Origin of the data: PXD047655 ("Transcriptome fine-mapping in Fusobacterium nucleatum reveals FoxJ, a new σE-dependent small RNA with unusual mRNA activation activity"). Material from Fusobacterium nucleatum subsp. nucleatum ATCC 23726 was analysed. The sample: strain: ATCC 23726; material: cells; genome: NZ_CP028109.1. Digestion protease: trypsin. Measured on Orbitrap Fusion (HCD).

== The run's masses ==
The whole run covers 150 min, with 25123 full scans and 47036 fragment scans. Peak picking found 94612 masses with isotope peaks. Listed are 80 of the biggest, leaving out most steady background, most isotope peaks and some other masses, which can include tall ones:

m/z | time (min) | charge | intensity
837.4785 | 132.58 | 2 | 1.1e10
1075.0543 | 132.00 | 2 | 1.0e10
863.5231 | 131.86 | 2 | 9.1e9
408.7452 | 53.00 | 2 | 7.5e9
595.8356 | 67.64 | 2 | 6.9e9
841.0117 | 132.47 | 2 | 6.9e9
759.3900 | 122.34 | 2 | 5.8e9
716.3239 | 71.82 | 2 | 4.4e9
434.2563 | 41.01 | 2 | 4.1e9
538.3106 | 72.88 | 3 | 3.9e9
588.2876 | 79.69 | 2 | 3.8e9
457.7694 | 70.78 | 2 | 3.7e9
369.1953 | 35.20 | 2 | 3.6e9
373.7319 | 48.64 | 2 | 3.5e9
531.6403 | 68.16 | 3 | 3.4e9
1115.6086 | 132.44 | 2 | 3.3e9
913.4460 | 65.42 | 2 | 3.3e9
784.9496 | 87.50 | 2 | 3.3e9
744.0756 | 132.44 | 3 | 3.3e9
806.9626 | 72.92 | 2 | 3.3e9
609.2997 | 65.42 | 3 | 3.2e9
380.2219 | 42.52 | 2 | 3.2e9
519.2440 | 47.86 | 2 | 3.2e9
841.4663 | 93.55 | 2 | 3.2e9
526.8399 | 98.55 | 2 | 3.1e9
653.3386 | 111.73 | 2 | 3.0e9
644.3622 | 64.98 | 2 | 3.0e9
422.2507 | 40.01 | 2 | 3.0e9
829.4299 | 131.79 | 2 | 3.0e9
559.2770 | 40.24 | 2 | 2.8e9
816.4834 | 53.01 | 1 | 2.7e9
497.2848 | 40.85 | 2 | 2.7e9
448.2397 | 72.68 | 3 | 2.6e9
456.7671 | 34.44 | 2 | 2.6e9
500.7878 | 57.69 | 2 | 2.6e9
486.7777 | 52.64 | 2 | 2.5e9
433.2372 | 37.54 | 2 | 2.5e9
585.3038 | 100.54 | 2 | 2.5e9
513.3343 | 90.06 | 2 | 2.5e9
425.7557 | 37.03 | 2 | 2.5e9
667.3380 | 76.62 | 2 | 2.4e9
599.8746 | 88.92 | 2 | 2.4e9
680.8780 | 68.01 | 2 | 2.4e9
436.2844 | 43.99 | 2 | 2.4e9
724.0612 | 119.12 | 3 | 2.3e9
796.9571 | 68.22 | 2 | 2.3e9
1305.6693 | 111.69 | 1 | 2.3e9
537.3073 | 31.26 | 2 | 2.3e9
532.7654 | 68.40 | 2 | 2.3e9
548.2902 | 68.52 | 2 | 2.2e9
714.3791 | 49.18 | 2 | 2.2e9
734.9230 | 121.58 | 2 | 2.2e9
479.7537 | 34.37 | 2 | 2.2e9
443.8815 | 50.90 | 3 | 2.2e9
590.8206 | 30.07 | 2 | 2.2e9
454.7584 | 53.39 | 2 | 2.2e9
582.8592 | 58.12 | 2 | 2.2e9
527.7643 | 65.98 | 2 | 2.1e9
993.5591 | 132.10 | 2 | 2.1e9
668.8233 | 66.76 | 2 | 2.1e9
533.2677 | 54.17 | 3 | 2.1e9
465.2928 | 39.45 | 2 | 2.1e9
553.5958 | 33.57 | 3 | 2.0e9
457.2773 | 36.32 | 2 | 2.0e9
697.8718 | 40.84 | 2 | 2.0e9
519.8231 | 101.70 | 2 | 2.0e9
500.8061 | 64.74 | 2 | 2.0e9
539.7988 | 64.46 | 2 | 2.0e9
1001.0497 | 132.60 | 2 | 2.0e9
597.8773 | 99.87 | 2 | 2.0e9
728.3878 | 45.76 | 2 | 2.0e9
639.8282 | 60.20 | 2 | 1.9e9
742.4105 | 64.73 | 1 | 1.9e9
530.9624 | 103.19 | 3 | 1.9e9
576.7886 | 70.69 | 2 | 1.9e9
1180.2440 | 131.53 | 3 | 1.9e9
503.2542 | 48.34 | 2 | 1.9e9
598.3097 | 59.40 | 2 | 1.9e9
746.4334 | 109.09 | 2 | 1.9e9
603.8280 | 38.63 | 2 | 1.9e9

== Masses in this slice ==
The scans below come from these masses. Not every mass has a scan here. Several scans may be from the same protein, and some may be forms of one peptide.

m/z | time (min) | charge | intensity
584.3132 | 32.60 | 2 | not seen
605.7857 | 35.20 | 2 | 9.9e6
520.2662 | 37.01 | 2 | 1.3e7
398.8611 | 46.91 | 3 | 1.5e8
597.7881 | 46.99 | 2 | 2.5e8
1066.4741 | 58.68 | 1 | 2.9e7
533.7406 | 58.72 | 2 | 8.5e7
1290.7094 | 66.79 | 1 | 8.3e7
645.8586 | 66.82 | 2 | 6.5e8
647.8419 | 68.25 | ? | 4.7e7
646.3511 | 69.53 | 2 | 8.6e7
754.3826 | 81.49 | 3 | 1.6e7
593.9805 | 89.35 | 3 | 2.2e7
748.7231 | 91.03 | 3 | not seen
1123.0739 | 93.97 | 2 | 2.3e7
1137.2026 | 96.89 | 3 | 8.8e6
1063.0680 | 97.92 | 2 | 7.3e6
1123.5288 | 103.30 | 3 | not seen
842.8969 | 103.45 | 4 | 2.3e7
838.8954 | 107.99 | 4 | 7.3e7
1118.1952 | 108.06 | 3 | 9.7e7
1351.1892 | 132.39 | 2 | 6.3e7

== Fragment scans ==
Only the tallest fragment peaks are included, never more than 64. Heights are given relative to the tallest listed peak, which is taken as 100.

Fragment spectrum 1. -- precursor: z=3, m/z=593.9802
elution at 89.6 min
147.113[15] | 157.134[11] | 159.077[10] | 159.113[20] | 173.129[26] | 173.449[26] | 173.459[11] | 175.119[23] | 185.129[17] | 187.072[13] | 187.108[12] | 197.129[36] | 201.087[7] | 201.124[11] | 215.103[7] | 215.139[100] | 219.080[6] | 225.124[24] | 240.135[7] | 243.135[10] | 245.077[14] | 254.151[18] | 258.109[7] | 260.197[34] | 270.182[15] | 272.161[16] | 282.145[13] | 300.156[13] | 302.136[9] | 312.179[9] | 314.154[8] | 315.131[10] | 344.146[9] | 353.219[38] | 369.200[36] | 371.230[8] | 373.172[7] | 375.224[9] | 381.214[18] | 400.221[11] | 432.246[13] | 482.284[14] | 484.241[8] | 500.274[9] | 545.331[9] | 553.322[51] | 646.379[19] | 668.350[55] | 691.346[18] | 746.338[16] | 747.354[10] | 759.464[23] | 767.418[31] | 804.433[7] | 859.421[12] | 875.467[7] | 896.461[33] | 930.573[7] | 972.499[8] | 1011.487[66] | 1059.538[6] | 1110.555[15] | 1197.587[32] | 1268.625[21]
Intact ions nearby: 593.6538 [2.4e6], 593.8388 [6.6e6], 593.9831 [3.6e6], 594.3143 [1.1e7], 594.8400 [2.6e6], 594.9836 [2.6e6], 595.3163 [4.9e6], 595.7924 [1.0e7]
Explained peaks: 175.119: y1 +R | 312.179: y2 +H | 369.200: y3 +G | 482.284: y4 +I | 553.322: y5 +A | 668.350: y6 +D | 767.418: y7 +V | 896.461: y8 +E | 1011.487: y9 +D | 1110.555: y10 +V | 1197.587: y11 +S | 1268.625: y12 +A | 243.135: b2 +EI | 300.156: b3 +G | 225.124: b2-H2O | 282.145: b3-H2O | 381.214: b4-H2O | 215.139: a2 | 272.161: a3 | 157.134: internal IA-CO | 159.077: internal AS | 159.113: internal SV-CO | 185.129: internal IA | 187.072: internal DA | 187.108: internal SV | 215.103: internal VD | 245.077: internal DE | 270.182: internal IGV | 302.136: internal SVD | 344.146: internal VDE | 371.230: internal VIAS | 373.172: internal ASVD
Leading candidate: EIGVIASVDEVDAIGHR (confident, 99%)
Protein: Acetate kinase (ackA, Q8RED7)

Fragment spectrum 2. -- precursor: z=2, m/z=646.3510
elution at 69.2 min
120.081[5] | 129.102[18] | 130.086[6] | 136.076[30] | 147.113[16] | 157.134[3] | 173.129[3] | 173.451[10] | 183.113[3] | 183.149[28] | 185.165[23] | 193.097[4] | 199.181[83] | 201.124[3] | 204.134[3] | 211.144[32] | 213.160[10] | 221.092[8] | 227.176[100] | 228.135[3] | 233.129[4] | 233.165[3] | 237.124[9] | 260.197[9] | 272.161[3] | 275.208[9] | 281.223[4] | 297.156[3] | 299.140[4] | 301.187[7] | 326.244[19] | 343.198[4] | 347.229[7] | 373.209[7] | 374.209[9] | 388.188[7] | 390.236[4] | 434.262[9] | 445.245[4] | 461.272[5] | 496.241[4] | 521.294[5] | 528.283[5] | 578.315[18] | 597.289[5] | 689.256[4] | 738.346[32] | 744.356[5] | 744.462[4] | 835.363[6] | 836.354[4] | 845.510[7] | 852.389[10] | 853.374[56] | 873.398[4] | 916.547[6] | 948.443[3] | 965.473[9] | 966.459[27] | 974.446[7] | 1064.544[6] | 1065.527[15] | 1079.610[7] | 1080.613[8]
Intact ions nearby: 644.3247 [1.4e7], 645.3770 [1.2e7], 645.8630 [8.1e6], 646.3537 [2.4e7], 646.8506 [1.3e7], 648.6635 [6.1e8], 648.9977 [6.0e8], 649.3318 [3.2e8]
Explained peaks: 147.113: y1 +K | 260.197: y2 +L | 347.229: y3 +S | 434.262: y4 +S | 521.294: y5 +S | 578.315: y6 +G | 738.346: y7 +C[Carbamidomethyl] | 853.374: y8 +N[Deamidated] | 966.459: y9 +I | 1065.527: y10 +V | 227.176: b2 +IL | 326.244: b3 +V | 129.102: y1-H2O | 130.086: y1-NH3 | 835.363: y8-H2O | 836.354: y8-NH3 | 948.443: y9-H2O | 199.181: a2 | 173.129: internal SL-CO | 183.113: internal SL-H2O | 185.165: internal LV-CO | 201.124: internal SL | 213.160: internal LV
Leading candidate: ILVIN[Deamidated]C[Carbamidomethyl]GSSSLK (confident, 99%)
Protein: Acetate kinase (ackA, Q8RED7)

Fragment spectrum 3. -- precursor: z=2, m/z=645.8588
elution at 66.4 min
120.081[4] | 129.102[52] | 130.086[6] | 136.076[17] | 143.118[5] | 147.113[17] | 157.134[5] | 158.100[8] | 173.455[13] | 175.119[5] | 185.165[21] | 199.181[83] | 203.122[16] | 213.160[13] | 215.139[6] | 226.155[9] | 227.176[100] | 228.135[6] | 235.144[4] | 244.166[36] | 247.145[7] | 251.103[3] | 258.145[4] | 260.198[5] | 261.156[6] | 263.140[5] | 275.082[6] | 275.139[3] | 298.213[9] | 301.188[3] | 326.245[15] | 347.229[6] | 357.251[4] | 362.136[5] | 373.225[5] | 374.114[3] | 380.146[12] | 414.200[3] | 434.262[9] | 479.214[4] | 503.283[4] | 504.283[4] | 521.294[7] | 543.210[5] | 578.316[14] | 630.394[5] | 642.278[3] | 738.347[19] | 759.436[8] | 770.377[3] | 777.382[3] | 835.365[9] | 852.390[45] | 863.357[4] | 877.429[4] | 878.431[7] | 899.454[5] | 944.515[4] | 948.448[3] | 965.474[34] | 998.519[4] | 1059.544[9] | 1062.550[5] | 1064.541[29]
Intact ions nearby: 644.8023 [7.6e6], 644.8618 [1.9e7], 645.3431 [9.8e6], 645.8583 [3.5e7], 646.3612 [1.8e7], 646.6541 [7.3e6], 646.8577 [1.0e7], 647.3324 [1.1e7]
Relative to scan 2, this peptide measures about 0.98 Da lighter. The peaks in common include that scan's b3, y1, y2, y3, y4, y5, y6 and y7. Moved by the same mass: scan 2's y8 to 852.390, y9 to 965.474, y10 to 1064.541.
Explained peaks: 147.113: y1 +K | 260.198: y2 +L | 347.229: y3 +S | 434.262: y4 +S | 521.294: y5 +S | 578.316: y6 +G | 738.347: y7 +C[Carbamidomethyl] | 852.390: y8 +N | 965.474: y9 +I | 1064.541: y10 +V | 227.176: b2 +IL | 326.245: b3 +V | 129.102: y1-H2O | 130.086: y1-NH3 | 503.283: y5-H2O | 835.365: y8-NH3 | 948.448: y9-NH3 | 199.181: a2 | 185.165: internal LV-CO | 213.160: internal LV | 228.135: internal IN | 275.082: internal NC[Carbamidomethyl]
Leading candidate: ILVINC[Carbamidomethyl]GSSSLK (confident, 99%)
Protein: Acetate kinase (ackA, Q8RED7)
Probably mixed in: KYVYSEYLPK, charge 2, m/z 645.34; its peaks: 244.166: y2 | 357.251: y3 | 770.377: b6 | 899.454: y7 | 998.519: y8

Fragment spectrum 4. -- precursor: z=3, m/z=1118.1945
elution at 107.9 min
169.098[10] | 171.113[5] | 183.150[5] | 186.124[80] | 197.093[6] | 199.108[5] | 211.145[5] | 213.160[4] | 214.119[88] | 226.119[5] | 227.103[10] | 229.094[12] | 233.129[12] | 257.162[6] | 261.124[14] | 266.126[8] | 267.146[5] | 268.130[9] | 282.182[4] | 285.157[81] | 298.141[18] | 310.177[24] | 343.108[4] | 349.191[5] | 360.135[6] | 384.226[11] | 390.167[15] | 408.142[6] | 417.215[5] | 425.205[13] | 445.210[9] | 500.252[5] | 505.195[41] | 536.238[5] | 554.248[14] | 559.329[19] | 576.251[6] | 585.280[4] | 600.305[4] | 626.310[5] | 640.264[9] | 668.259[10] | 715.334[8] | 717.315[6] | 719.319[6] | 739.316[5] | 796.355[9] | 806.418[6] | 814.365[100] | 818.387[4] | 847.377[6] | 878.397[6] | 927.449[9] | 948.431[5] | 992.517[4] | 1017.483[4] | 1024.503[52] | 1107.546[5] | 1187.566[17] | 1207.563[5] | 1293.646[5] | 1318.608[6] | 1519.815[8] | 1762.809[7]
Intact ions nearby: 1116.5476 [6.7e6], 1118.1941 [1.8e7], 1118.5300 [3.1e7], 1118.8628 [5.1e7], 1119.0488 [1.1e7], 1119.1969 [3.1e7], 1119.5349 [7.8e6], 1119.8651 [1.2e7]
Explained peaks: 310.177: y2 +YK | 425.205: y3 +D | 554.248: y4 +E | 717.315: y5 +Y | 814.365: y6 +P | 927.449: y7 +L | 1024.503: y8 +P | 1187.566: y9 +Y | 1318.608: y10 +M | 1762.809: y14 | 214.119: b2 +NV | 285.157: b3 +A | 384.226: b4 +V | 536.238: y4-H2O | 796.355: y6-H2O | 585.280: y9-H2O^2 | 197.093: b2-NH3 | 267.146: b3-H2O | 268.130: b3-NH3 | 186.124: a2 | 257.162: a3 | 171.113: internal VA | 183.150: internal PL-CO | 199.108: internal PE-CO | 211.145: internal PL | 227.103: internal PE | 233.129: internal YP-CO | 261.124: internal YP | 266.126: internal HQ | 298.141: internal PEA | 390.167: internal PYE | 408.142: internal YED | 445.210: internal PEAF | 505.195: internal PYED | 576.251: internal PEAFM | 600.305: internal PLPYE | 668.259: internal PYEDY | 715.334: internal PLPYED | 739.316: internal PEAFMY
Leading candidate: NVAVFDTAFHQTMKPEAFMYPLPYEDYK (probable, 90%)
Protein: Acetate kinase (ackA, Q8RED7)

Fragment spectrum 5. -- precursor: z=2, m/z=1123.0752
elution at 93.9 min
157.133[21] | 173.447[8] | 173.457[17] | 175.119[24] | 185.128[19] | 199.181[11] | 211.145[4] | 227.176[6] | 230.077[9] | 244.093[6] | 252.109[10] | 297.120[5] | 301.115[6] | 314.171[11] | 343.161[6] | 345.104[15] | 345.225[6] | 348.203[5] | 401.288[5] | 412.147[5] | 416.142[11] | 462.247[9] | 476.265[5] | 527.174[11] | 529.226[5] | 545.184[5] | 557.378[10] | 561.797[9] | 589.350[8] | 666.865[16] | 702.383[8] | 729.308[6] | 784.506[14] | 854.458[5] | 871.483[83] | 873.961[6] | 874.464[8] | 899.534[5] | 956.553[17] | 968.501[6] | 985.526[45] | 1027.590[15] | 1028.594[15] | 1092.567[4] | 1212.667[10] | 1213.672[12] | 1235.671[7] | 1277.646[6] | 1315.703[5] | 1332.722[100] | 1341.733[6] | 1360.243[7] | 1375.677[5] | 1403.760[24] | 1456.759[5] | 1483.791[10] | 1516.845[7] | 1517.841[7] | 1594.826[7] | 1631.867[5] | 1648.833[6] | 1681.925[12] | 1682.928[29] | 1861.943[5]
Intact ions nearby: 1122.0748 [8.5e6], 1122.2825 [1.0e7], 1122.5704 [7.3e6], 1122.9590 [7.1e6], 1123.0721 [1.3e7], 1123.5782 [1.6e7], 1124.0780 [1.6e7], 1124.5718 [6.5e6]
Explained peaks: 175.119: y1 +R | 345.225: y3 +GI | 476.265: y4 +M | 589.350: y5 +L | 871.483: y8 +PAN | 985.526: y9 +N | 561.797: y10^2 +H | 1235.671: y11 +L | 1332.722: y12 +P | 666.865: y12^2 | 1403.760: y13 +A | 702.383: y13^2 | 1516.845: y14 +L | 1631.867: y15 +D | 185.128: b2 +AI | 314.171: b3 +E | 729.308: b7 | 854.458: y8-NH3 | 968.501: y9-NH3 | 1315.703: y12-NH3 | 157.133: a2 | 211.145: internal PL | 230.077: internal NN[Deamidated] | 252.109: internal HN | 301.115: internal ANN[Deamidated] | 345.104: internal NN[Deamidated]D | 348.203: internal PLH | 416.142: internal ANN[Deamidated]D | 462.247: internal PLHN | 1517.841: y14 M+1
Leading candidate: AIEANN[Deamidated]DLAPLHNPANLMGIR (likely, 75%) / AIEAN[Deamidated]NDLAPLHNPANLMGIR (unlikely, 25%)
The site of the modification is ambiguous.
Protein: Acetate kinase (ackA, Q8RED7)

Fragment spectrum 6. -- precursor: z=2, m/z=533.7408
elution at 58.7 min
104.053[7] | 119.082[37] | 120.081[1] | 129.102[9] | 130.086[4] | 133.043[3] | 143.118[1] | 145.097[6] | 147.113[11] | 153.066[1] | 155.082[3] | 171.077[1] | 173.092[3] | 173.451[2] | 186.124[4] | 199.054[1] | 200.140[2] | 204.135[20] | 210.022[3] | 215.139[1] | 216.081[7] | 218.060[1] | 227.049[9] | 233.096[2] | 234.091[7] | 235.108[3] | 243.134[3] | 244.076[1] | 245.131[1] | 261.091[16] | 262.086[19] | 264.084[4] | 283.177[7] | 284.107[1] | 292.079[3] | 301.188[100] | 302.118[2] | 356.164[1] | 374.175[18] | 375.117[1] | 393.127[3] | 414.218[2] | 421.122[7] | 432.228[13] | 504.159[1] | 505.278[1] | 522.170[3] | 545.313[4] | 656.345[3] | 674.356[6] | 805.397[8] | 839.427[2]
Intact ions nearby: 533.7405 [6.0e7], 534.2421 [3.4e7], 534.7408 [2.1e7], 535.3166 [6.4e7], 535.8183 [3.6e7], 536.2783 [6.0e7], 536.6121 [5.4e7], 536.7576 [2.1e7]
Explained peaks: 147.113: y1 +K | 204.135: y2 +G | 301.188: y3 +P | 432.228: y4 +M | 545.313: y5 +L | 674.356: y6 +E | 805.397: y7 +M | 262.086: b2 +TC[Carbamidomethyl] | 393.127: b3 +M | 522.170: b4 +E | 129.102: y1-H2O | 130.086: y1-NH3 | 186.124: y2-H2O | 283.177: y3-H2O | 414.218: y4-H2O | 656.345: y6-H2O | 244.076: b2-H2O | 375.117: b3-H2O | 504.159: b4-H2O | 234.091: a2 | 155.082: internal PG | 215.139: internal EL-CO | 233.096: internal ME-CO | 243.134: internal EL | 245.131: internal LM | 261.091: internal ME | 264.084: internal C[Carbamidomethyl]M-CO | 292.079: internal C[Carbamidomethyl]M | 356.164: internal MEL-H2O | 374.175: internal MEL | 421.122: internal C[Carbamidomethyl]ME | 104.053: Imm-M | 133.043: Imm-C(cam)
Leading candidate: TC[Carbamidomethyl]MELMPGK (confident, 99%)
Protein: Acetate kinase (ackA, Q8RED7)

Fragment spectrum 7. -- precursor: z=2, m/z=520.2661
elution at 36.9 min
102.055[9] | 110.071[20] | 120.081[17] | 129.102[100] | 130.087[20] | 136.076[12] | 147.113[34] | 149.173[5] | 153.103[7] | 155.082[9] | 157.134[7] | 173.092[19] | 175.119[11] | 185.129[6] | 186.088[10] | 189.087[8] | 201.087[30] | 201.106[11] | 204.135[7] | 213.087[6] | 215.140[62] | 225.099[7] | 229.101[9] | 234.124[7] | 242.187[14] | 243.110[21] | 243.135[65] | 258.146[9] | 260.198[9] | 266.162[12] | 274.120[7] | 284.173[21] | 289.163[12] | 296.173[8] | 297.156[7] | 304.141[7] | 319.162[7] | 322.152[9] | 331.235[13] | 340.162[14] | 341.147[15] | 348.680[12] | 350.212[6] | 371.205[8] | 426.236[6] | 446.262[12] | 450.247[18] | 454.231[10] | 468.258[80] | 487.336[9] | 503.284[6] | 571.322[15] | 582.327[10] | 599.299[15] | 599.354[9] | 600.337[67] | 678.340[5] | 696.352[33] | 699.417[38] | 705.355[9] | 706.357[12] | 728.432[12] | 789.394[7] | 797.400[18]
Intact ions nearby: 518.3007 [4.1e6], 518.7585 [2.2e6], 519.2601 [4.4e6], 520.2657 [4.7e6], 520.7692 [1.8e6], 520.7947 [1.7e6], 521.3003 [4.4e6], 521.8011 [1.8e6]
Explained peaks: 147.113: y1 +K | 284.173: y2 +H | 371.205: y3 +S | 468.258: y4 +P | 599.299: y5 +M | 696.352: y6 +P | 348.680: y6^2 | 797.400: y7 +T | 243.135: b2 +LE | 129.102: y1-H2O | 130.087: y1-NH3 | 266.162: y2-H2O | 450.247: y4-H2O | 678.340: y6-H2O | 340.162: y6-NH3^2 | 215.140: a2 | 304.141: internal PSH-H2O | 322.152: internal PSH | 102.055: Imm-E | 110.071: Imm-H
Leading candidate: LETPMPSHK (confident, 99%)
Protein: Acetate kinase (ackA, Q8RED7)

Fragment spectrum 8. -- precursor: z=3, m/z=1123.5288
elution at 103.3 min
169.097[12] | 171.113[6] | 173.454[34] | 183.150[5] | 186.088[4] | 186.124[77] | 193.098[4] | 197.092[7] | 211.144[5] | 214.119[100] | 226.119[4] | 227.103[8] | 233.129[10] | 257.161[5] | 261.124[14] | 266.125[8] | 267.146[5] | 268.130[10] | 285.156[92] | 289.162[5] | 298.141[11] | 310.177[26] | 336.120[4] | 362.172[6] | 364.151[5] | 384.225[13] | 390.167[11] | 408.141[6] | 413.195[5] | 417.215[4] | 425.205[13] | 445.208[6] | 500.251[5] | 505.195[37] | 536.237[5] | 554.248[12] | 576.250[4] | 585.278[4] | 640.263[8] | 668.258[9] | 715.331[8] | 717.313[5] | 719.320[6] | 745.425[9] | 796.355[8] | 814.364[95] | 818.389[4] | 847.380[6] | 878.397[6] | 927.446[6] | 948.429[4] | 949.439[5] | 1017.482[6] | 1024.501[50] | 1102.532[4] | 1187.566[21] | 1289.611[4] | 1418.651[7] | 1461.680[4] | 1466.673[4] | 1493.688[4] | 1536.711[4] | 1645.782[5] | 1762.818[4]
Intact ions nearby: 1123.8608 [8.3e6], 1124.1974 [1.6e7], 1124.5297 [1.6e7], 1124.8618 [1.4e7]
Against scan 4, the neutral mass is about 16.00 Da heavier. Recurring here: scan 4's y3, y4, y5, y6, y7, y8, y9 and y14.
Explained peaks: 310.177: y2 +YK | 425.205: y3 +D | 554.248: y4 +E | 717.313: y5 +Y | 814.364: y6 +P | 927.446: y7 +L | 1024.501: y8 +P | 1187.566: y9 +Y | 1536.711: y12 +AFM | 1762.818: y14 +PE | 214.119: b2 +NV | 285.156: b3 +A | 384.225: b4 +V | 1102.532: b10 | 536.237: y4-H2O | 796.355: y6-H2O | 585.278: y9-H2O^2 | 197.092: b2-NH3 | 267.146: b3-H2O | 268.130: b3-NH3 | 1017.482: b18-NH3^2 | 186.124: a2 | 257.161: a3 | 171.113: internal VA | 183.150: internal PL-CO | 211.144: internal PL | 227.103: internal PE | 233.129: internal YP-CO | 261.124: internal YP | 266.125: internal HQ | 298.141: internal PEA | 362.172: internal VFD | 364.151: internal FDT | 390.167: internal PYE | 408.141: internal YED | 413.195: internal FHQ | 445.208: internal PEAF | 505.195: internal PYED | 576.250: internal PEAFM | 668.258: internal PYEDY | 715.331: internal PLPYED
Leading candidate: NVAVFDTAFHQTM[Oxidation]KPEAFMYPLPYEDYK (confident, 98%)
Protein: Acetate kinase (ackA, Q8RED7)

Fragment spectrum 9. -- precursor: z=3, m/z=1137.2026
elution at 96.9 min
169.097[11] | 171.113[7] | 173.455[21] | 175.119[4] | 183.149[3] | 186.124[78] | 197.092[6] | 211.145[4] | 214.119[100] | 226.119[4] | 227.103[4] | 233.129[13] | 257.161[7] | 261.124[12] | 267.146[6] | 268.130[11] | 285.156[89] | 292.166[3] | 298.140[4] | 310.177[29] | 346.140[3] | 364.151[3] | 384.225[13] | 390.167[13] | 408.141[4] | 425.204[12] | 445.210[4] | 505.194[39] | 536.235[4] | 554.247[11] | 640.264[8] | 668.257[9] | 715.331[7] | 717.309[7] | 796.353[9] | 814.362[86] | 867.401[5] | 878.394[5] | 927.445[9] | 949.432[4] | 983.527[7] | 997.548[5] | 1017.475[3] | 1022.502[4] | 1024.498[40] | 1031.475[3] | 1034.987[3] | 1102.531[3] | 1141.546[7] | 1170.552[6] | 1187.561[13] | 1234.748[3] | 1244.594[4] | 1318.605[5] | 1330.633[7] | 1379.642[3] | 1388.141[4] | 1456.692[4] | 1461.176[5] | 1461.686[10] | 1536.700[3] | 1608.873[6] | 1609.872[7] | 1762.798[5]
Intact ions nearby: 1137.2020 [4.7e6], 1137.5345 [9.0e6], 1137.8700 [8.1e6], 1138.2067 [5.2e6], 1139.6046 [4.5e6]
Explained peaks: 310.177: y2 +YK | 425.204: y3 +D | 554.247: y4 +E | 717.309: y5 +Y | 814.362: y6 +P | 927.445: y7 +L | 1024.498: y8 +P | 1187.561: y9 +Y | 1318.605: y10 +M | 1536.700: y12 +AF | 1762.798: y14 +PE | 214.119: b2 +NV | 285.156: b3 +A | 384.225: b4 +V | 292.166: y2-H2O | 536.235: y4-H2O | 796.353: y6-H2O | 197.092: b2-NH3 | 267.146: b3-H2O | 268.130: b3-NH3 | 1141.546: b10-H2O | 186.124: a2 | 257.161: a3 | 171.113: internal VA | 183.149: internal PL-CO | 211.145: internal PL | 227.103: internal PE | 233.129: internal YP-CO | 261.124: internal YP | 298.140: internal PEA | 346.140: internal FDT-H2O | 364.151: internal FDT | 390.167: internal PYE | 408.141: internal YED | 445.210: internal PEAF | 505.194: internal PYED | 668.257: internal PYEDY | 715.331: internal PLPYED
Leading candidate: NVAVFDTAFH[Carbamidomethyl]QTMKPEAFMYPLPYEDYK (unlikely, 35%) / NVAVFDTAFHQTM[Carbamidomethyl]KPEAFMYPLPYEDYK (unlikely, 20%) / NVAVFDTAFHQTMK[Carbamidomethyl]PEAFMYPLPYEDYK (unlikely, 15%)
The site of the modification is ambiguous.
Protein: Acetate kinase (ackA, Q8RED7), if the peptide is right

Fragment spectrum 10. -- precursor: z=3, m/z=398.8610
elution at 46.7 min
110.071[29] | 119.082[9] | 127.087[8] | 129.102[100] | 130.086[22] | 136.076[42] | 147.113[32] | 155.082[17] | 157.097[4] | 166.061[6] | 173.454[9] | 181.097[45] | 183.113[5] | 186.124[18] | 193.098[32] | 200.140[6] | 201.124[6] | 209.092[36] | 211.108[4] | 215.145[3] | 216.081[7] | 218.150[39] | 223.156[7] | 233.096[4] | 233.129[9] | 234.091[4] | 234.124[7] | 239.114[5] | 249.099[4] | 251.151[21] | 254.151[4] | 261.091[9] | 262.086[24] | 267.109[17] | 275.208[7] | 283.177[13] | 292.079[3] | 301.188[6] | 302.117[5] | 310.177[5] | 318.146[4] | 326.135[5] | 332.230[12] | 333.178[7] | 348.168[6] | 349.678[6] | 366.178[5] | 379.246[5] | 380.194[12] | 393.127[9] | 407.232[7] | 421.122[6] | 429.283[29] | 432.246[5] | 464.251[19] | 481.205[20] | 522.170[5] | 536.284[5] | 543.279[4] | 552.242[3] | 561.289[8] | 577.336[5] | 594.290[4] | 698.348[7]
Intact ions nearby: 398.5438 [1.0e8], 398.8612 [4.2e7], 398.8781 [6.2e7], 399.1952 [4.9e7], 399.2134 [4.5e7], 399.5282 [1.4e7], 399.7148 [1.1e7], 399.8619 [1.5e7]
Against scan 6, the neutral mass is about 128.09 Da heavier. The peaks in common include that scan's b2, b3, b4 and y1. Shifted by that mass: that scan's y2 to 332.230 (y3 here), y3 to 429.283 (y4 here).
Explained peaks: 147.113: y1 +K | 275.208: y2 +K | 332.230: y3 +G | 429.283: y4 +P | 215.145: y4^2 | 262.086: b2 +TC[Carbamidomethyl] | 393.127: b3 +M | 522.170: b4 +E | 129.102: y1-H2O | 130.086: y1-NH3 | 234.091: a2
Leading candidate: TC[Carbamidomethyl]MELMPGKK (confident, 99%)
Protein: Acetate kinase (ackA, Q8RED7)
Probably mixed in: EPGVLHEVDAK, charge 3, m/z 398.54; its peaks: 218.150: y2 | 333.178: y3 | 432.246: y4 | 561.289: y5 | 698.348: y6

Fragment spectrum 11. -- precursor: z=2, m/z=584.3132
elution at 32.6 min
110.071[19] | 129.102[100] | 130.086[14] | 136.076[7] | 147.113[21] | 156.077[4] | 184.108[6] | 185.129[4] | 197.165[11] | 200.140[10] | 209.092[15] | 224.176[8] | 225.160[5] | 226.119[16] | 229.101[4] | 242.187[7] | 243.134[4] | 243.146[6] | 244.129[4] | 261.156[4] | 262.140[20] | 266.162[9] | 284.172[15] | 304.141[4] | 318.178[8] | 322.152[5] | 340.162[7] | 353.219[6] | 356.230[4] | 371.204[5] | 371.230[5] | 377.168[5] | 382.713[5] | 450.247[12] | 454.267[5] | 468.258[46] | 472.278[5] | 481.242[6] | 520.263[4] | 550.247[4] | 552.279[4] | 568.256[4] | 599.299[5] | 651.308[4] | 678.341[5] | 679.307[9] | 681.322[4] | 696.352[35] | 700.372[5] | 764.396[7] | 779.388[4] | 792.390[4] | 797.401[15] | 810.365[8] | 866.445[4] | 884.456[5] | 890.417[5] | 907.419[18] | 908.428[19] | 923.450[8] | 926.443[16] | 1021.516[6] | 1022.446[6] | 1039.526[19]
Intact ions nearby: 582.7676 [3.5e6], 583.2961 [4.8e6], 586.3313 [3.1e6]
Against scan 7, the neutral mass is about 128.09 Da heavier. Recurring here: that scan's y1, y2, y3, y4, y5, y6 and y7. Moved by the same mass: that scan's b2 to 371.230 (b3 here).
Explained peaks: 147.113: y1 +K | 284.172: y2 +H | 371.204: y3 +S | 468.258: y4 +P | 599.299: y5 +M | 696.352: y6 +P | 797.401: y7 +T | 926.443: y8 +E | 1039.526: y9 +L | 520.263: y9^2 | 242.187: b2 +KL | 371.230: b3 +E | 472.278: b4 +T | 700.372: b6 +PM | 884.456: b8 +PS | 1021.516: b9 +H | 129.102: y1-H2O | 130.086: y1-NH3 | 266.162: y2-H2O | 450.247: y4-H2O | 678.341: y6-H2O | 340.162: y6-NH3^2 | 779.388: y7-H2O | 908.428: y8-H2O | 224.176: b2-H2O | 225.160: b2-NH3 | 353.219: b3-H2O | 454.267: b4-H2O | 866.445: b8-H2O | 229.101: internal PM | 243.134: internal LE | 304.141: internal PSH-H2O | 322.152: internal PSH | 550.247: internal PMPSH | 110.071: Imm-H
Leading candidate: KLETPMPSHK (confident, 99%)
Protein: Acetate kinase (ackA, Q8RED7)

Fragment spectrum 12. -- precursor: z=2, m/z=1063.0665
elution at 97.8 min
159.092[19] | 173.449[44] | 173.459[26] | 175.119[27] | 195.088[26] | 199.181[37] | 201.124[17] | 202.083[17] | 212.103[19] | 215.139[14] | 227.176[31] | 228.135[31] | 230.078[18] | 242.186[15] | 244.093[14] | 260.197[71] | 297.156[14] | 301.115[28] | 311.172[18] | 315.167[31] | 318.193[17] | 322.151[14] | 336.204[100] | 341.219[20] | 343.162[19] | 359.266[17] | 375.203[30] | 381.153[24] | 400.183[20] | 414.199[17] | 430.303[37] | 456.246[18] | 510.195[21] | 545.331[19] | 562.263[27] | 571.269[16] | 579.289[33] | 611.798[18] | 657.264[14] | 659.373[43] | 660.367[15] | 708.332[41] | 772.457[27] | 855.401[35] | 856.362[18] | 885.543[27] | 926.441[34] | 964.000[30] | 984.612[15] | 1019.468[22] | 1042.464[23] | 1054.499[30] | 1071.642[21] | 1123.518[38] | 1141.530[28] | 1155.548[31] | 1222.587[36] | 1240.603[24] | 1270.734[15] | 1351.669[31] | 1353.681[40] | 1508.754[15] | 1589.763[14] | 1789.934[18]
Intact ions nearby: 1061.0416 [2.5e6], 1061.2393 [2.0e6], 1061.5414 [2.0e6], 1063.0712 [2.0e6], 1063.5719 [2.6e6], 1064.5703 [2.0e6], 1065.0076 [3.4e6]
Explained peaks: 260.197: y2 +LK | 359.266: y3 +V | 430.303: y4 +A | 545.331: y5 +D | 659.373: y6 +N | 772.457: y7 +I | 885.543: y8 +L | 984.612: y9 +V | 1071.642: y10 +S | 1270.734: y12 +AQ | 1789.934: y17 | 964.000: y18^2 +H | 336.204: b3 +VVH | 579.289: b6 +GGE | 708.332: b7 +E | 855.401: b8 +F | 926.441: b9 +A | 1054.499: b10 +Q | 1141.530: b11 +S | 571.269: b11^2 | 1240.603: b12 +V | 1353.681: b13 +L | 242.186: y2-H2O | 318.193: b3-H2O | 1123.518: b11-H2O | 562.263: b11-H2O^2 | 1222.587: b12-H2O | 611.798: b12-H2O^2 | 195.088: internal HG | 199.181: internal LI-CO | 202.083: internal ND-CO | 227.176: internal LI | 228.135: internal IN | 230.078: internal ND | 244.093: internal GGE | 297.156: internal QSV-H2O | 301.115: internal NDA | 315.167: internal QSV | 341.219: internal LIN | 343.162: internal IND | 381.153: internal HGGE | 400.183: internal NDAV | 414.199: internal INDA | 456.246: internal LIND
Leading candidate: VVHGGEEFAQSVLINDAVLK (confident, 99%)
Protein: Acetate kinase (ackA, Q8RED7)

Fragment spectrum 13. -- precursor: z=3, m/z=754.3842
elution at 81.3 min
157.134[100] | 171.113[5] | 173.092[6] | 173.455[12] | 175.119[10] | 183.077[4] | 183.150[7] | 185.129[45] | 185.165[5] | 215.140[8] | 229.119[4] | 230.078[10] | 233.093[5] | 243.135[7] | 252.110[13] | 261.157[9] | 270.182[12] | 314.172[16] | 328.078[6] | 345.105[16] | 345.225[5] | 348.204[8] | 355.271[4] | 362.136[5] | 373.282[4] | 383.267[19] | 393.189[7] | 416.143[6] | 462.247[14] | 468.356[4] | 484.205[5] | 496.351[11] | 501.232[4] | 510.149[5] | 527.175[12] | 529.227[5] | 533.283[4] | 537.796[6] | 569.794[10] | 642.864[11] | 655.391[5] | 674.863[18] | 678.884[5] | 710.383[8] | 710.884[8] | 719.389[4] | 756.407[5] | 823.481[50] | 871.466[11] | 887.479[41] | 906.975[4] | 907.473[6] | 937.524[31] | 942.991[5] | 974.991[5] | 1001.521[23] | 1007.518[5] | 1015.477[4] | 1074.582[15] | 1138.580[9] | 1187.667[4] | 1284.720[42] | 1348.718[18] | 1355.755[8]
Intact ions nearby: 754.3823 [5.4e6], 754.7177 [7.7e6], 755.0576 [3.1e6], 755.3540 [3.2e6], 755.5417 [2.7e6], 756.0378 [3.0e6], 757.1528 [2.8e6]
Explained peaks: 175.119: y1 +R | 345.225: y3 +GI | 719.389: y6 +NLM[Oxidation] | 887.479: y8 +PA | 1001.521: y9 +N | 1138.580: y10 +H | 569.794: y10^2 | 1348.718: y12 +PL | 674.863: y12^2 | 710.383: y13^2 +A | 185.129: b2 +AI | 314.172: b3 +E | 655.391: y6-CH4SO | 823.481: y8-CH4SO | 937.524: y9-CH4SO | 1074.582: y10-CH4SO | 537.796: y10-CH4SO^2 | 1187.667: y11-CH4SO | 1284.720: y12-CH4SO | 642.864: y12-CH4SO^2 | 1355.755: y13-CH4SO | 157.134: a2 | 345.105: internal NN[Deamidated]D | 348.204: internal PLH | 416.143: internal ANN[Deamidated]D | 462.247: internal PLHN | 710.884: y13^2 M+1
Leading candidate: AIEANN[Deamidated]DLAPLHNPANLM[Oxidation]GIR (possible, 50%) / AIEAN[Deamidated]NDLAPLHNPANLM[Oxidation]GIR (possible, 40%)
The site of the modification is ambiguous.
Protein: Acetate kinase (ackA, Q8RED7)

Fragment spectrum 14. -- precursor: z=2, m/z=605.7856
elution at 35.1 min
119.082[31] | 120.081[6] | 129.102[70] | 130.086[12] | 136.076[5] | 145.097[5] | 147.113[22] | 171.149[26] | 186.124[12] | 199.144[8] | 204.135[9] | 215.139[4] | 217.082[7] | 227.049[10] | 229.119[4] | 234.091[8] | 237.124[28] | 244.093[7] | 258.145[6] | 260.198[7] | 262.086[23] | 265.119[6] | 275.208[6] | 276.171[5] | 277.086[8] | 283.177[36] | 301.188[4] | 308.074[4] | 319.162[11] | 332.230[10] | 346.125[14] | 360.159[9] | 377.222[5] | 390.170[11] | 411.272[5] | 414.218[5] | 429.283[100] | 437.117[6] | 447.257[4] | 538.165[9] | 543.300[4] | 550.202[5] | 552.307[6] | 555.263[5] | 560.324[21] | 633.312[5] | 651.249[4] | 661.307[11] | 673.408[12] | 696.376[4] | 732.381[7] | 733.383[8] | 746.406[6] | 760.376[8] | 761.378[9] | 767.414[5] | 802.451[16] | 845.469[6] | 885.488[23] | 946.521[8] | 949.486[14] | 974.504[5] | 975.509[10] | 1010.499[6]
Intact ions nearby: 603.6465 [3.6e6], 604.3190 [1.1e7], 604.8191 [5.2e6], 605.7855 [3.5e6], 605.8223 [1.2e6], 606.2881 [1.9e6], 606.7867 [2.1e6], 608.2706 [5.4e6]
Relative to scan 10, the neutral mass is about 16.00 Da heavier. Recurring here: scan 10's b2, y1, y2, y3 and y4. Shifted by that mass: that scan's b4 to 538.165.
Explained peaks: 147.113: y1 +K | 275.208: y2 +K | 332.230: y3 +G | 429.283: y4 +P | 560.324: y5 +M | 673.408: y6 +L | 802.451: y7 +E | 949.486: y8 +M[Oxidation] | 555.263: y9^2 +C[Carbamidomethyl] | 262.086: b2 +TC[Carbamidomethyl] | 538.165: b4 +M[Oxidation]E | 651.249: b5 +L | 129.102: y1-H2O | 130.086: y1-NH3 | 411.272: y4-H2O | 543.300: y5-NH3 | 885.488: y8-CH4SO | 234.091: a2 | 283.177: internal PGK | 390.170: internal M[Oxidation]EL | 414.218: internal MPGK | 437.117: internal C[Carbamidomethyl]M[Oxidation]E | 550.202: internal C[Carbamidomethyl]M[Oxidation]EL
Leading candidate: TC[Carbamidomethyl]M[Oxidation]ELMPGKK (confident, 99%)
Protein: Acetate kinase (ackA, Q8RED7)

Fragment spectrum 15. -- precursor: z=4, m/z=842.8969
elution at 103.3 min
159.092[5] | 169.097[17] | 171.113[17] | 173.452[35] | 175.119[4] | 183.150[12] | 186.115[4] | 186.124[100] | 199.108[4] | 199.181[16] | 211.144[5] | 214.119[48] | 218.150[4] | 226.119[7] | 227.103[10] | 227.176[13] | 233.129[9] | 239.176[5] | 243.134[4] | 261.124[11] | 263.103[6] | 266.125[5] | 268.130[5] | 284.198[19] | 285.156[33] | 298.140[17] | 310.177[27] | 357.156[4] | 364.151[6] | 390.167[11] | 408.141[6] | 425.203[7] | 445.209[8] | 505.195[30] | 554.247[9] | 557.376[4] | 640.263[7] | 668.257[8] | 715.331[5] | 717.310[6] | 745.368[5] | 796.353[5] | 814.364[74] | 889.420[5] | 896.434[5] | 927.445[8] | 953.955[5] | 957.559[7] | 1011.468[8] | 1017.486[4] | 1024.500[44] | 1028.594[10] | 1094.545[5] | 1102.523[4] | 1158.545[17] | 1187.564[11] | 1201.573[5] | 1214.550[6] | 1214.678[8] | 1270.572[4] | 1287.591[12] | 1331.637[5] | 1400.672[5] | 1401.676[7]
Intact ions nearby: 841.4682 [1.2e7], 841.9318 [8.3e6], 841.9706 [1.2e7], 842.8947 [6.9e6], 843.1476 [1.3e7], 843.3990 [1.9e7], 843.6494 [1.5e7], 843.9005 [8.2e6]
Same neutral mass as scan 8, at another charge and at about the same time. A modification may sit on another residue here, which would move the fragments between the two sites. Recurring here: that scan's y2, y3, y4, y5, y6, y7, y8 and y9.
Explained peaks: 310.177: y2 +YK | 425.203: y3 +D | 554.247: y4 +E | 717.310: y5 +Y | 814.364: y6 +P | 927.445: y7 +L | 1024.500: y8 +P | 1187.564: y9 +Y | 953.955: y15^2 | 214.119: b2 +NV | 285.156: b3 +A | 1102.523: b10 | 1331.637: b12 +QT | 796.353: y6-H2O | 268.130: b3-NH3 | 186.124: a2 | 171.113: internal VA | 183.150: internal PL-CO | 199.108: internal PE-CO | 211.144: internal PL | 227.103: internal PE | 233.129: internal YP-CO | 261.124: internal YP | 263.103: internal FD | 266.125: internal HQ | 298.140: internal PEA | 364.151: internal FDT | 390.167: internal PYE | 408.141: internal YED | 445.209: internal PEAF | 505.195: internal PYED | 668.257: internal PYEDY | 715.331: internal PLPYED
Leading candidate: NVAVFDTAFHQTMKPEAFM[Oxidation]YPLPYEDYK (likely, 80%) / NVAVFDTAFHQTM[Oxidation]KPEAFMYPLPYEDYK (unlikely, 10%)
The site of the modification is ambiguous.
Protein: Acetate kinase (ackA, Q8RED7)

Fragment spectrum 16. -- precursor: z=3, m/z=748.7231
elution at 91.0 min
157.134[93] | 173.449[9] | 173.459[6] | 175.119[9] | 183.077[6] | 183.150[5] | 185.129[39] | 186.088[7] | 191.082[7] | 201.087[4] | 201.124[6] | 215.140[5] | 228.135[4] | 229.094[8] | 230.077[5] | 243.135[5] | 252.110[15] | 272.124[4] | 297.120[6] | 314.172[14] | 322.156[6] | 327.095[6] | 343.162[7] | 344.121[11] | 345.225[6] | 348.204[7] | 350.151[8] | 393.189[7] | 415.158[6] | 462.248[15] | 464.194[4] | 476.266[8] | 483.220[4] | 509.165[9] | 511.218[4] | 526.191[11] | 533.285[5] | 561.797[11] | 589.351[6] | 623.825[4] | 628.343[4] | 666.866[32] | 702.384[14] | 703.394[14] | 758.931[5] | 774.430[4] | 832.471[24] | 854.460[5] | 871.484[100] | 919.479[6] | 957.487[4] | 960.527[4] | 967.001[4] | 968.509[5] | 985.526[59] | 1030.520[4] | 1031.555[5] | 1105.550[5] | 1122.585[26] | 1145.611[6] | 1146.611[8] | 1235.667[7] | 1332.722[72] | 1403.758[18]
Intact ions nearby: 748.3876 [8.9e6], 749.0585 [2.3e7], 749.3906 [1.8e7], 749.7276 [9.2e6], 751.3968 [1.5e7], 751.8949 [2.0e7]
Explained peaks: 175.119: y1 +R | 345.225: y3 +GI | 476.266: y4 +M | 589.351: y5 +L | 703.394: y6 +N | 774.430: y7 +A | 871.484: y8 +P | 985.526: y9 +N | 561.797: y10^2 +H | 1235.667: y11 +L | 1332.722: y12 +P | 666.866: y12^2 | 1403.758: y13 +A | 702.384: y13^2 | 758.931: y14^2 +L | 1030.520: y19^2 | 185.129: b2 +AI | 314.172: b3 +E | 1122.585: b11 | 854.460: y8-NH3 | 957.487: y18-NH3^2 | 1105.550: b11-NH3 | 157.134: a2 | 183.077: internal EA-H2O | 186.088: internal AN | 201.087: internal EA | 215.140: internal IE-CO | 228.135: internal NL | 229.094: internal NN | 230.077: internal ND | 243.135: internal IE | 252.110: internal HN | 343.162: internal NDL | 344.121: internal NND | 348.204: internal PLH | 415.158: internal ANND | 462.248: internal PLHN
Leading candidate: AIEANNDLAPLHNPANLMGIR (confident, 99%)
Protein: Acetate kinase (ackA, Q8RED7)
Probably mixed in: YWNAQPFLVGGSR, charge 2, m/z 747.88; its peaks: 350.151: b2 | 464.194: b3 | 832.471: y8 | 960.527: y9 | 1145.611: y11

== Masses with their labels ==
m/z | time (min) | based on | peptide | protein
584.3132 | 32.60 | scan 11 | KLETPMPSHK | ackA
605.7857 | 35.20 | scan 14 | TC[Carbamidomethyl]M[Oxidation]ELMPGKK | ackA
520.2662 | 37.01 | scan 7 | LETPMPSHK | ackA
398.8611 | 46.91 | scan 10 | TC[Carbamidomethyl]MELMPGKK | ackA
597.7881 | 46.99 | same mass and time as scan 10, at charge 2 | TC[Carbamidomethyl]MELMPGKK | ackA
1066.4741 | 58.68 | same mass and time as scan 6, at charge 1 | TC[Carbamidomethyl]MELMPGK | ackA
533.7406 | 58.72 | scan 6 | TC[Carbamidomethyl]MELMPGK | ackA
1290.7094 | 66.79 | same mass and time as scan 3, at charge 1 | ILVINC[Carbamidomethyl]GSSSLK | ackA
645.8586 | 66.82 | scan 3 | ILVINC[Carbamidomethyl]GSSSLK | ackA
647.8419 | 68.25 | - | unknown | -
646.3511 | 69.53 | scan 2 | ILVIN[Deamidated]C[Carbamidomethyl]GSSSLK | ackA
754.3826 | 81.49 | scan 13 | AIEANN[Deamidated]DLAPLHNPANLM[Oxidation]GIR (site uncertain) | ackA
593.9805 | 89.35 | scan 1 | EIGVIASVDEVDAIGHR | ackA
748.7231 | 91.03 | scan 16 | AIEANNDLAPLHNPANLMGIR | ackA
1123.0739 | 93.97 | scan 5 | AIEANN[Deamidated]DLAPLHNPANLMGIR (site uncertain) | ackA
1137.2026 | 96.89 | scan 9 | NVAVFDTAFH[Carbamidomethyl]QTMKPEAFMYPLPYEDYK (only a guess) | ackA, if the peptide is right
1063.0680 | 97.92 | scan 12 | VVHGGEEFAQSVLINDAVLK | ackA
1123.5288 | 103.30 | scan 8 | NVAVFDTAFHQTM[Oxidation]KPEAFMYPLPYEDYK | ackA
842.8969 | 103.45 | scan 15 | NVAVFDTAFHQTMKPEAFM[Oxidation]YPLPYEDYK (site uncertain) | ackA
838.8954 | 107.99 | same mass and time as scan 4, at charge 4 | NVAVFDTAFHQTMKPEAFMYPLPYEDYK | ackA
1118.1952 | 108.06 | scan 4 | NVAVFDTAFHQTMKPEAFMYPLPYEDYK | ackA
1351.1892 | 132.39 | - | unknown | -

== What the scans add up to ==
- Scans 1, 2, 3, 4, 5, 6, 7, 8, 10, 11, 12, 13, 14, 15 and 16: 9 peptides of Acetate kinase (ackA, Q8RED7). These scans cover residues 3-14, 53-62 and 76-171 of its 398 residues. Scan 9 may belong here too.